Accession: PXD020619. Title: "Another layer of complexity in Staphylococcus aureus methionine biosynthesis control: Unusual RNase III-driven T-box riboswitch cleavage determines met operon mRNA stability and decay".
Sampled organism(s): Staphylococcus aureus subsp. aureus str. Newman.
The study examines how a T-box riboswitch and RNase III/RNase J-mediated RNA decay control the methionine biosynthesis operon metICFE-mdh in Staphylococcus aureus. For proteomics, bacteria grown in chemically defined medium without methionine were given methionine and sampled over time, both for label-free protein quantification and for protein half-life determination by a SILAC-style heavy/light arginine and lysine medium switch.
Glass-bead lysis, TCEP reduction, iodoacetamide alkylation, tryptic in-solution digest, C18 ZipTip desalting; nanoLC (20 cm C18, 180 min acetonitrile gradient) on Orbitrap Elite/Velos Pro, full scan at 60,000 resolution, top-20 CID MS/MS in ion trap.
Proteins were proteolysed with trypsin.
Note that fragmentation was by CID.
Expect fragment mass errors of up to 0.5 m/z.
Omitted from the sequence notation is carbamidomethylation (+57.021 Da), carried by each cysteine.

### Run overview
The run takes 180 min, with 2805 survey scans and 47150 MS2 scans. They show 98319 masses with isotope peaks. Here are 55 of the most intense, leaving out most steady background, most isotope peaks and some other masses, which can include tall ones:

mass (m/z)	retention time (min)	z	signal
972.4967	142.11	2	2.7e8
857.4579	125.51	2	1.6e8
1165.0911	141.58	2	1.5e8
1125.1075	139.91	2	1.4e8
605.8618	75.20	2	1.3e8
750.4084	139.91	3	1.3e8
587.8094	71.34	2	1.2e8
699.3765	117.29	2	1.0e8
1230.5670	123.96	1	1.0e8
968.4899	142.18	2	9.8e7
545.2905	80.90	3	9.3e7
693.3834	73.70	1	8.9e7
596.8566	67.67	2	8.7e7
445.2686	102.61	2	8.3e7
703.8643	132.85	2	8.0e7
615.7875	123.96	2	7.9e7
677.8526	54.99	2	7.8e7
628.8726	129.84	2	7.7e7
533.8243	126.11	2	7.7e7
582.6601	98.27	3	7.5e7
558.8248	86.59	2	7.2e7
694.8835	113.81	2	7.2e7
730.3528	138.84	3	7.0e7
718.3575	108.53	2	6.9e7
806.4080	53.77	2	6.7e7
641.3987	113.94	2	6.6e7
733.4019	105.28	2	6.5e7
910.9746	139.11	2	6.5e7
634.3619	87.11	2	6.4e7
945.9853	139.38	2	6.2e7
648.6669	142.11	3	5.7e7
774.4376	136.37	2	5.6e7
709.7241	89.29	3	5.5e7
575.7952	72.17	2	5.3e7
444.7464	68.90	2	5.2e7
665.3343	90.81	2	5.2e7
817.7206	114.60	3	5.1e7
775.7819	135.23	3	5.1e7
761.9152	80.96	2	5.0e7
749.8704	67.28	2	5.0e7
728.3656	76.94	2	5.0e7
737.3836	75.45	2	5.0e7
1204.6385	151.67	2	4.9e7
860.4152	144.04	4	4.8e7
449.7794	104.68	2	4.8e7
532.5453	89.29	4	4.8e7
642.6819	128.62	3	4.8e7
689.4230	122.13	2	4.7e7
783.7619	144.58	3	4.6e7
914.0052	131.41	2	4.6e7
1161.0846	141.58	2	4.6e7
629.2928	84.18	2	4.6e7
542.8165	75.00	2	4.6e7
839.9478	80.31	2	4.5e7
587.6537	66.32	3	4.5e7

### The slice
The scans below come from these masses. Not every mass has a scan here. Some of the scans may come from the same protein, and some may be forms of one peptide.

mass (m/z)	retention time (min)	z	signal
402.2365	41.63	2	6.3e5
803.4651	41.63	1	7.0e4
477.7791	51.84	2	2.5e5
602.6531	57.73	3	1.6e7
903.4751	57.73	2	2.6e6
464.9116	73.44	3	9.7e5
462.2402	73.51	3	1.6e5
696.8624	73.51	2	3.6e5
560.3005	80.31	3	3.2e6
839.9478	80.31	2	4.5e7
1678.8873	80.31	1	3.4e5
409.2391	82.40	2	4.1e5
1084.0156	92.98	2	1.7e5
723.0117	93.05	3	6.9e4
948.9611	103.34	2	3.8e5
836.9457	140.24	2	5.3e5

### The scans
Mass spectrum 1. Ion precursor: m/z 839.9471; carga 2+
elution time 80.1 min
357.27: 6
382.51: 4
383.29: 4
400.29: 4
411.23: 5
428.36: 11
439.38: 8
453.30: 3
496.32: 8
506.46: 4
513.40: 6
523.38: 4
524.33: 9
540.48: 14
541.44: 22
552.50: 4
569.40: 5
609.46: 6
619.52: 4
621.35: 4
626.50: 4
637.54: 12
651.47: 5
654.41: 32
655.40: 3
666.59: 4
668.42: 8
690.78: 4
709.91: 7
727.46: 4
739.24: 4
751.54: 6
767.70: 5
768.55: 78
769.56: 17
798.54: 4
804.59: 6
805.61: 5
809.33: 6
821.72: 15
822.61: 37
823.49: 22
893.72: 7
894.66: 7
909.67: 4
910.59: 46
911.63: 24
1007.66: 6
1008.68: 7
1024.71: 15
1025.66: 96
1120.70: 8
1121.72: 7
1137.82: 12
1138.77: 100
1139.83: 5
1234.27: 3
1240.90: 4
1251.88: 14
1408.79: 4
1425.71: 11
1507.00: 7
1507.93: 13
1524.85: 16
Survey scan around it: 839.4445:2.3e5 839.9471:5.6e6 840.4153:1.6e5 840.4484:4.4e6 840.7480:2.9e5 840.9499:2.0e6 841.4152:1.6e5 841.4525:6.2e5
Leading candidate: LANEILDAANNTGGAVK[+8.0142] - 99%
Annotation:
m/z 382.51: y4
m/z 439.38: y5 +G
m/z 540.48: y6 +T
m/z 654.41: y7 +N
m/z 768.55: y8 +N
m/z 910.59: y10 +AA
m/z 1025.66: y11 +D
m/z 1138.77: y12 +L
m/z 1251.88: y13 +I
m/z 428.36: b4
m/z 541.44: b5 +I
m/z 769.56: b7 +LD
m/z 911.63: b9 +AA
m/z 1240.90: b12 +NNT
m/z 1425.71: b15 +GGA
m/z 1524.85: b16 +V
m/z 1120.70: y12-H2O
m/z 411.23: b4-NH3
m/z 524.33: b5-NH3
m/z 822.61: b8-H2O
m/z 1408.79: b15-NH3
m/z 1507.00: b16-H2O
m/z 1507.93: b16-NH3
m/z 400.29: a4
m/z 637.54: b6-NH3 or y7-NH3
m/z 655.40: y7 isotope
m/z 823.49: b8-H2O isotope

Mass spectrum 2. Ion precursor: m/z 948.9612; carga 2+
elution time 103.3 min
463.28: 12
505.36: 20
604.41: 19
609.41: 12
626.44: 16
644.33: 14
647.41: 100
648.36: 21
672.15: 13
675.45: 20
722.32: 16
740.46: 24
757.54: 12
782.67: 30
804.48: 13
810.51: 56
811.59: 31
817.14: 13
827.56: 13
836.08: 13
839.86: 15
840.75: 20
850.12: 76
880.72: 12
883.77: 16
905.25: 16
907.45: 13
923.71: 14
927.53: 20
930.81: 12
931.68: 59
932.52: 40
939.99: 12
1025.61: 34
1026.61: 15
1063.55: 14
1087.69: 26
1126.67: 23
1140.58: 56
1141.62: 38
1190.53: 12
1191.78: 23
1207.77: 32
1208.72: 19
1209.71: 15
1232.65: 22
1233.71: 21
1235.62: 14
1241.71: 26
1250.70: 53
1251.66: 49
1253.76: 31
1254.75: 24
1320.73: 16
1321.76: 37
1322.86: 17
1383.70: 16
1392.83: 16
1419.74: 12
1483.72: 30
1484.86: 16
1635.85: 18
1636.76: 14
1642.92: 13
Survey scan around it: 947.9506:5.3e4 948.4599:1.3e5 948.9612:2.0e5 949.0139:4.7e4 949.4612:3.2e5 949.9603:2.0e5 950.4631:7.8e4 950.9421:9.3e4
Leading candidate: SNVLTEIDSQYPYMTK[+8.0142] - 90%
Annotation:
m/z 647.41: y5
m/z 810.51: y6 +Y
m/z 1025.61: y8 +SQ
m/z 1140.58: y9 +D
m/z 1253.76: y10 +I
m/z 1483.72: y12 +TE
m/z 644.33: b6
m/z 757.54: b7 +I
m/z 1087.69: b10 +DSQ
m/z 1250.70: b11 +Y
m/z 626.44: b6-H2O
m/z 740.46: b7-NH3
m/z 1232.65: b11-H2O
m/z 939.99: precursor-H2O++
m/z 648.36: y5 isotope
m/z 811.59: y6 isotope
m/z 1026.61: y8 isotope
m/z 1141.62: y9 isotope
m/z 1251.66: b11 isotope
m/z 1254.75: y10 isotope
m/z 1484.86: y12 isotope

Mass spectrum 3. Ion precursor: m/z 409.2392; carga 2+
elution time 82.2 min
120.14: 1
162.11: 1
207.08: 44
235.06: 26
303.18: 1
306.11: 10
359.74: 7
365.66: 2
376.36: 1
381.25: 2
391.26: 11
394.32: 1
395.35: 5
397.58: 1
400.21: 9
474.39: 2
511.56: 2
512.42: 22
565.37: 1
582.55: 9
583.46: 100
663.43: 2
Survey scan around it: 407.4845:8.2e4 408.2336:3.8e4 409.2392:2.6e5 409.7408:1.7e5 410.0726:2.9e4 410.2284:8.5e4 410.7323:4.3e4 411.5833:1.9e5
Leading candidate: SFAPFLK[+8.0142] - 99%
Annotation:
m/z 512.42: y4
m/z 583.46: y5 +A
m/z 365.66: y6++ +F
m/z 235.06: b2 +SF
m/z 306.11: b3 +A
m/z 663.43: b6 +PFL
m/z 207.08: a2
m/z 400.21: precursor-H2O++
m/z 120.14: imm. F

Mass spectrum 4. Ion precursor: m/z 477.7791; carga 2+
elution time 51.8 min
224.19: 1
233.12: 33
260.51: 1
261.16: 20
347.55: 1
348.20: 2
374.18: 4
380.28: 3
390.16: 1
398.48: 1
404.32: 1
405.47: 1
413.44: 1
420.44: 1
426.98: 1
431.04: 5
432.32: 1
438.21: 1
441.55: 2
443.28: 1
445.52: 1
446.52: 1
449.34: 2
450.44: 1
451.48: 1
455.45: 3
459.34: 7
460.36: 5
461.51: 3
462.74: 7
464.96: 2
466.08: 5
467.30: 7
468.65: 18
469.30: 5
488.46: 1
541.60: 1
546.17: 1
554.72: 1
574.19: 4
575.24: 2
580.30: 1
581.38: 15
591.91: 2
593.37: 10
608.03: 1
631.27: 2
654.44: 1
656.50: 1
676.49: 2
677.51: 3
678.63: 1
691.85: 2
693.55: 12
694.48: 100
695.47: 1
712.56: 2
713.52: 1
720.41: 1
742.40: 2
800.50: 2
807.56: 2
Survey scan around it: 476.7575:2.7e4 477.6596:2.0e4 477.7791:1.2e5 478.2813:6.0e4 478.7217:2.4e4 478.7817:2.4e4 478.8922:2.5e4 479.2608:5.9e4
Leading candidate: FILNSPQK[+8.0142] - 99%
Annotation:
m/z 380.28: y3 +PQK[+8.0142]
m/z 467.30: y4 +S
m/z 581.38: y5 +N
m/z 694.48: y6 +L
m/z 807.56: y7 +I
m/z 261.16: b2 +FI
m/z 374.18: b3 +L
m/z 800.50: b7
m/z 677.51: y6-NH3
m/z 233.12: a2
m/z 468.65: precursor-H2O++
m/z 678.63: y6-NH3 isotope
m/z 695.47: y6 isotope

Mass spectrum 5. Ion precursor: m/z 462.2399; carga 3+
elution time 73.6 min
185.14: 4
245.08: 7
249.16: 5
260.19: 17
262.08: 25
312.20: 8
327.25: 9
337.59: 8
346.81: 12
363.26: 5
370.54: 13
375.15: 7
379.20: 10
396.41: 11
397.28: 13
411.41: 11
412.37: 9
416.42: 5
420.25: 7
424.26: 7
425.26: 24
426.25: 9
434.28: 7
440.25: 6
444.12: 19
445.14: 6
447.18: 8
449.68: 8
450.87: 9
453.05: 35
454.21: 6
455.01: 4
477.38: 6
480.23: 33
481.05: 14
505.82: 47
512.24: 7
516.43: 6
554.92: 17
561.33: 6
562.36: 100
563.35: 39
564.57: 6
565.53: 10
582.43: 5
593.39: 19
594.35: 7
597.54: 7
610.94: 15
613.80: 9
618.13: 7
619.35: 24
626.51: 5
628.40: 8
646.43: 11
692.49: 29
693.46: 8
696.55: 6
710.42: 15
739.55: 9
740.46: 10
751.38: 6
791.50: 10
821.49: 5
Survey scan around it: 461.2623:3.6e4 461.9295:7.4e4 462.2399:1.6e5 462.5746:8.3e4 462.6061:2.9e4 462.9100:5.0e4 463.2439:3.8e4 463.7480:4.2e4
Leading candidate: FNIGNVPMHDIK - 99%
Annotation:
m/z 260.19: y2 +IK
m/z 512.24: y4 +HD
m/z 740.46: y6 +PM
m/z 370.54: y6++
m/z 420.25: y7++ +V
m/z 477.38: y8++ +N
m/z 562.36: y10++ +IG
m/z 619.35: y11++ +N
m/z 262.08: b2 +FN
m/z 245.08: b2-NH3
m/z 505.82: y9++ or b9++

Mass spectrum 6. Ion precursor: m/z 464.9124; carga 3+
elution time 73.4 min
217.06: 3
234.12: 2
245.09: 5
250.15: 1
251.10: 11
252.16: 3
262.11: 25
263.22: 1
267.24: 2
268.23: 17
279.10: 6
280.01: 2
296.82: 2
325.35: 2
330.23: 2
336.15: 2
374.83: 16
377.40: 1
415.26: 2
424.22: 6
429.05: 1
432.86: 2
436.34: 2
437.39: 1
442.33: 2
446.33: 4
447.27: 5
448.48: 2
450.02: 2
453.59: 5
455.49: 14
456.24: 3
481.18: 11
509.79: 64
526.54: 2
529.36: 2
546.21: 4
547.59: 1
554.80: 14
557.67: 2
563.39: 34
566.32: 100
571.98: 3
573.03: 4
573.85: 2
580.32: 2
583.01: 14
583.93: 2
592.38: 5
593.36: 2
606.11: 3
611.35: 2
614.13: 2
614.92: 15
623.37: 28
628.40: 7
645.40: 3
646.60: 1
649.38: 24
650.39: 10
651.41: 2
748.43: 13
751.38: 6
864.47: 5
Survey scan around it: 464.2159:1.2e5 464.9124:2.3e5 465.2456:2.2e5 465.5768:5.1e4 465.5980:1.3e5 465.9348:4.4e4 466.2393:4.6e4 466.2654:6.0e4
Relative to scan 5, the neutral mass is about 8.02 Da heavier. The peaks in common include scan 5's b2. Shifted by that mass, divided by the ion's charge: that scan's y2 to 268.23, y6 to 748.43, y6++ to 374.83, y7++ to 424.22, y8++ to 481.18.
Leading candidate: FNIGNVPMHDIK[+8.0142] - 99%
Annotation:
m/z 268.23: y2 +IK[+8.0142]
m/z 748.43: y6
m/z 374.83: y6++
m/z 424.22: y7++ +V
m/z 481.18: y8++ +N
m/z 509.79: y9++ +G
m/z 566.32: y10++ +I
m/z 623.37: y11++ +N
m/z 262.11: b2 +FN
m/z 546.21: b5 +IGN
m/z 645.40: b6 +V
m/z 563.39: b10++
m/z 251.10: y2-NH3
m/z 245.09: b2-NH3

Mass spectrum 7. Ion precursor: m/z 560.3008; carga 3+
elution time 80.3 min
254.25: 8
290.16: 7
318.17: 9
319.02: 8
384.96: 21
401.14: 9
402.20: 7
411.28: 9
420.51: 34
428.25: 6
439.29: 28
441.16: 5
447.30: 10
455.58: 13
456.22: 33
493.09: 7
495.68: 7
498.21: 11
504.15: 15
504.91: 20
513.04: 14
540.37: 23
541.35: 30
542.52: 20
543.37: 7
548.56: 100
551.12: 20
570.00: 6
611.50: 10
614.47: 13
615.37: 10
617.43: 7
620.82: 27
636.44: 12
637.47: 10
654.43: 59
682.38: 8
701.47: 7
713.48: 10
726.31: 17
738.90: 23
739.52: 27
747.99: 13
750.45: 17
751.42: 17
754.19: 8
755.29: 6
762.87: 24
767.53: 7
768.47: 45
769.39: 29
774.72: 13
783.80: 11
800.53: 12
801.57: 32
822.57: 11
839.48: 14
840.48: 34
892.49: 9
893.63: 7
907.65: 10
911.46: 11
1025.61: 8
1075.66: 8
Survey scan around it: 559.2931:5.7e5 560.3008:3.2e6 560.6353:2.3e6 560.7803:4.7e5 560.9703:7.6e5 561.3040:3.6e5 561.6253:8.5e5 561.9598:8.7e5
The same neutral mass as scan 1, at another charge and at about the same time. Shared peaks include scan 1's b4, b5, b9, y5, y6 and y8.
Leading candidate: LANEILDAANNTGGAVK[+8.0142] - 99%
Annotation:
m/z 254.25: y2 +VK[+8.0142]
m/z 439.29: y5 +GGA
m/z 540.37: y6 +T
m/z 768.47: y8 +NN
m/z 384.96: y8++
m/z 839.48: y9 +A
m/z 420.51: y9++
m/z 570.00: y12++ +LDA
m/z 747.99: y15++ +NEI
m/z 428.25: b4
m/z 541.35: b5 +I
m/z 840.48: b8 +LDA
m/z 911.46: b9 +A
m/z 620.82: b12++ +NNT
m/z 713.48: b15++ +GGA
m/z 762.87: b16++ +V
m/z 750.45: y8-H2O
m/z 892.49: y10-H2O
m/z 617.43: y13-H2O++
m/z 411.28: y9-H2O++ or b4-NH3
m/z 456.22: b9++ or y10++
m/z 636.44: b6-H2O or y7-H2O
m/z 654.43: y7 or b6
m/z 751.42: b7-H2O or y8-NH3

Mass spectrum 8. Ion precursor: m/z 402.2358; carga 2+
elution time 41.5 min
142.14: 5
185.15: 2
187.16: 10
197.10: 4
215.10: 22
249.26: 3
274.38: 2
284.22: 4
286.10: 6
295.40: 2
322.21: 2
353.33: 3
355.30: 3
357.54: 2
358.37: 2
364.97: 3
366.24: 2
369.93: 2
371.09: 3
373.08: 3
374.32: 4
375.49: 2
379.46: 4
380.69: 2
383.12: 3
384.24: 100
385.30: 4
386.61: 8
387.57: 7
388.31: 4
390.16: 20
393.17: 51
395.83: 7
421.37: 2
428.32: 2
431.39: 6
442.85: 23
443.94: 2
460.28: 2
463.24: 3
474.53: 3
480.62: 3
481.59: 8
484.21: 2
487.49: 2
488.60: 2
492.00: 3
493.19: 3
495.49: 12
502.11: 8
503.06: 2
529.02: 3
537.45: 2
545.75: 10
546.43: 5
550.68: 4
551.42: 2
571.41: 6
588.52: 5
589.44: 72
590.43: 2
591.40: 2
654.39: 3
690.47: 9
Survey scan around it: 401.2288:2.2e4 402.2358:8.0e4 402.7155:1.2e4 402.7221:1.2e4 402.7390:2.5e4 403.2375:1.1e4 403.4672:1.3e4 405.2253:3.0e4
Leading candidate: ITSAFVR[+10.0083] - 99%
Annotation:
m/z 185.15: y1 +R[+10.0083]
m/z 431.39: y3 +FV
m/z 589.44: y5 +SA
m/z 690.47: y6 +T
m/z 215.10: b2 +IT
m/z 571.41: y5-H2O
m/z 197.10: b2-H2O
m/z 355.30: b4-H2O
m/z 187.16: a2
m/z 393.17: precursor-H2O++
m/z 590.43: y5 isotope

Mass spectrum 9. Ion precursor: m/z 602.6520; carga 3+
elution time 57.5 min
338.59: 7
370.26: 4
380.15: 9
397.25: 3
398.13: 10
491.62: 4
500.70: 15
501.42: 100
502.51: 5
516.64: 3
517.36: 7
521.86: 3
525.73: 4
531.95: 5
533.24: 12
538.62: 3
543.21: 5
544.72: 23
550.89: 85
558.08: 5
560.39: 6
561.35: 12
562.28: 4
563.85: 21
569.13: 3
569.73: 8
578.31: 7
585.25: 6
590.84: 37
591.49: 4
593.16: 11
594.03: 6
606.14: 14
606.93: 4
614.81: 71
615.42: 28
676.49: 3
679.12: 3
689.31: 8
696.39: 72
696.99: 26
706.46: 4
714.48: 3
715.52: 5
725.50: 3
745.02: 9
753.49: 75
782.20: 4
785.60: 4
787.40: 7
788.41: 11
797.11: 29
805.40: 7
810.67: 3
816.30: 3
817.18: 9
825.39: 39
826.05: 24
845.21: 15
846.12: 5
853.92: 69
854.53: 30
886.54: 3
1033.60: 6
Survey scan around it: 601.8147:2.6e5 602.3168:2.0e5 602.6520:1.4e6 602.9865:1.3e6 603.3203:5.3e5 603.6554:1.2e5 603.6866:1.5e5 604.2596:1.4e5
Leading candidate: VGGSNYQVPVEVR[+10.0083]PER[+10.0083] - 99%
Annotation:
m/z 676.49: y5
m/z 614.81: y10++
m/z 696.39: y11++ +Y
m/z 753.49: y12++ +N
m/z 797.11: y13++ +S
m/z 825.39: y14++ +G
m/z 853.92: y15++ +G
m/z 569.73: y15+++
m/z 578.31: b6
m/z 706.46: b7 +Q
m/z 886.54: y7-H2O
m/z 397.25: b5-H2O
m/z 398.13: b5-NH3
m/z 561.35: b6-NH3
m/z 501.42: y8++ or b10++
m/z 550.89: y9++ or y14+++
m/z 562.28: b6-NH3 isotope

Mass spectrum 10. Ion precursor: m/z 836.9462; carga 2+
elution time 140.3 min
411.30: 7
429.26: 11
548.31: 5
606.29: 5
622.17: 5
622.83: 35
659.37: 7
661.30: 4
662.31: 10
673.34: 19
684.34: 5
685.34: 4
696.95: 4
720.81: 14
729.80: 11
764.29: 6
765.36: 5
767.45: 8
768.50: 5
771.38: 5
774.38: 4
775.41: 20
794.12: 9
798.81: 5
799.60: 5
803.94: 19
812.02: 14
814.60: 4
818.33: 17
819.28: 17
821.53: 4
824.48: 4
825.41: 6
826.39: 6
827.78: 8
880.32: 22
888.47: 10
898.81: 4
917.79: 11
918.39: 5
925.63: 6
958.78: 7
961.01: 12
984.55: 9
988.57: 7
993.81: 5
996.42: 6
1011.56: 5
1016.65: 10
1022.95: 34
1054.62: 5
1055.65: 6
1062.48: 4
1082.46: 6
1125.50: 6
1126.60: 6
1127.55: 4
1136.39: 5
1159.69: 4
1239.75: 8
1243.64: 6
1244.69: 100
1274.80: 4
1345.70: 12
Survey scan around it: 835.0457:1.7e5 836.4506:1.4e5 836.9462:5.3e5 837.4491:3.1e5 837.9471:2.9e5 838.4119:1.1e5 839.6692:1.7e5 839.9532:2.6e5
Leading candidate: ITLTPMQIINMMTR[+10.0083] - 99%
Annotation:
m/z 548.31: y4
m/z 662.31: y5 +N
m/z 775.41: y6 +I
m/z 888.47: y7 +I
m/z 1016.65: y8 +Q
m/z 1244.69: y10 +PM
m/z 622.83: y10++
m/z 1345.70: y11 +T
m/z 673.34: y11++
m/z 729.80: y12++ +L
m/z 429.26: b4
m/z 1011.56: b9
m/z 1125.50: b10 +N
m/z 411.30: b4-H2O
m/z 767.45: b7-H2O
m/z 1239.75: b11-NH3

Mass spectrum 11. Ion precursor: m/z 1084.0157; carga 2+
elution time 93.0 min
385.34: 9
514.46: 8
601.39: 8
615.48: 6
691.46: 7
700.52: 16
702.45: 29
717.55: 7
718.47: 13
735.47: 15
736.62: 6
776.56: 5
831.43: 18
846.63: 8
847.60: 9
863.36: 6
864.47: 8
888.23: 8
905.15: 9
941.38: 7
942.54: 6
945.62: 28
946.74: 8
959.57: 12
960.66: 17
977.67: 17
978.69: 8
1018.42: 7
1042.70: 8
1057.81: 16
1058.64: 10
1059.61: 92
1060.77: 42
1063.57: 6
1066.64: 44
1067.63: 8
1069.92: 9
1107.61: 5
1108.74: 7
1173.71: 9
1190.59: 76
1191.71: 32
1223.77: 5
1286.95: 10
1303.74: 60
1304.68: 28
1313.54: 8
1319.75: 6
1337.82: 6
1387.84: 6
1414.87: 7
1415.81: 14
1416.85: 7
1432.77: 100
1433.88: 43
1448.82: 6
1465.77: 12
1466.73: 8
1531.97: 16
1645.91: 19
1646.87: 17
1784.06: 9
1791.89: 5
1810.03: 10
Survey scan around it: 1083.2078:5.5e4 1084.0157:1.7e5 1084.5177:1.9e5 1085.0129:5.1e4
Leading candidate: ASSIYNVELMNNESTESLR[+10.0083] - 99%
Annotation:
m/z 385.34: y3 +SLR[+10.0083]
m/z 514.46: y4 +E
m/z 615.48: y5 +T
m/z 702.45: y6 +S
m/z 831.43: y7 +E
m/z 945.62: y8 +N
m/z 1059.61: y9 +N
m/z 1190.59: y10 +M
m/z 1303.74: y11 +L
m/z 1432.77: y12 +E
m/z 1531.97: y13 +V
m/z 1645.91: y14 +N
m/z 905.15: y15++ +Y
m/z 735.47: b7
m/z 864.47: b8 +E
m/z 977.67: b9 +L
m/z 1108.74: b10 +M
m/z 1465.77: b13 +NNE
m/z 1042.70: y9-NH3
m/z 1173.71: y10-NH3
m/z 1414.87: y12-H2O
m/z 1415.81: y12-NH3
m/z 1791.89: y15-NH3
m/z 717.55: b7-H2O
m/z 718.47: b7-NH3
m/z 846.63: b8-H2O
m/z 847.60: b8-NH3
m/z 959.57: b9-H2O
m/z 960.66: b9-NH3
m/z 1319.75: b12-NH3
m/z 1448.82: b13-NH3
m/z 736.62: b7 isotope
m/z 946.74: y8 isotope
m/z 978.69: b9 isotope
m/z 1060.77: y9 isotope
m/z 1191.71: y10 isotope
m/z 1304.68: y11 isotope
m/z 1416.85: y12-NH3 isotope
m/z 1433.88: y12 isotope
m/z 1466.73: b13 isotope
m/z 1646.87: y14 isotope

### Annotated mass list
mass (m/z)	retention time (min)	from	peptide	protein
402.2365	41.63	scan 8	ITSAFVR[+10.0083]	ilvH
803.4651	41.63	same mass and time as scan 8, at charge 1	ITSAFVR[+10.0083]	ilvH
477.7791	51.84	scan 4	FILNSPQK[+8.0142]	Phosphosugar-binding transcriptional regulator RpiR family protein (A0A0H3KA41)
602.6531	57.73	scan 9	VGGSNYQVPVEVR[+10.0083]PER[+10.0083]	rpsG
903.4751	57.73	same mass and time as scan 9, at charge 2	VGGSNYQVPVEVR[+10.0083]PER[+10.0083]	rpsG
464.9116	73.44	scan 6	FNIGNVPMHDIK[+8.0142]	YokE-like PH domain-containing protein (A0A0H3KIA8)
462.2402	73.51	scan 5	FNIGNVPMHDIK	YokE-like PH domain-containing protein (A0A0H3KIA8)
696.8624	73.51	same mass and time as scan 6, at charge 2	FNIGNVPMHDIK[+8.0142]	YokE-like PH domain-containing protein (A0A0H3KIA8)
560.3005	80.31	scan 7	LANEILDAANNTGGAVK[+8.0142]	rpsG
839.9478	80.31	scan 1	LANEILDAANNTGGAVK[+8.0142]	rpsG
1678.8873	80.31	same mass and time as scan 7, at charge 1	LANEILDAANNTGGAVK[+8.0142]	rpsG
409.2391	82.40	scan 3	SFAPFLK[+8.0142]	mtlD
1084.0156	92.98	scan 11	ASSIYNVELMNNESTESLR[+10.0083]	Phosphosugar-binding transcriptional regulator RpiR family protein (A0A0H3KA41)
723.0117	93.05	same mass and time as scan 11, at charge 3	ASSIYNVELMNNESTESLR[+10.0083]	Phosphosugar-binding transcriptional regulator RpiR family protein (A0A0H3KA41)
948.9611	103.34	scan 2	SNVLTEIDSQYPYMTK[+8.0142]	Phosphosugar-binding transcriptional regulator RpiR family protein (A0A0H3KA41)
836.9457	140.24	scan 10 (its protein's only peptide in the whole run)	ITLTPMQIINMMTR[+10.0083]	fdhD (rests on one peptide)

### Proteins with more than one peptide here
- Scans 1, 7 and 9: 2 peptides of Small ribosomal subunit protein uS7 (rpsG, A6QEJ8). These scans cover residues 80-95 and 120-136 of its 156 residues.
- Scans 2, 4 and 11: 3 peptides of Phosphosugar-binding transcriptional regulator RpiR family protein (NWMN_2217, A0A0H3KA41). These scans cover residues 2-17, 25-32 and 78-96 of its 290 residues.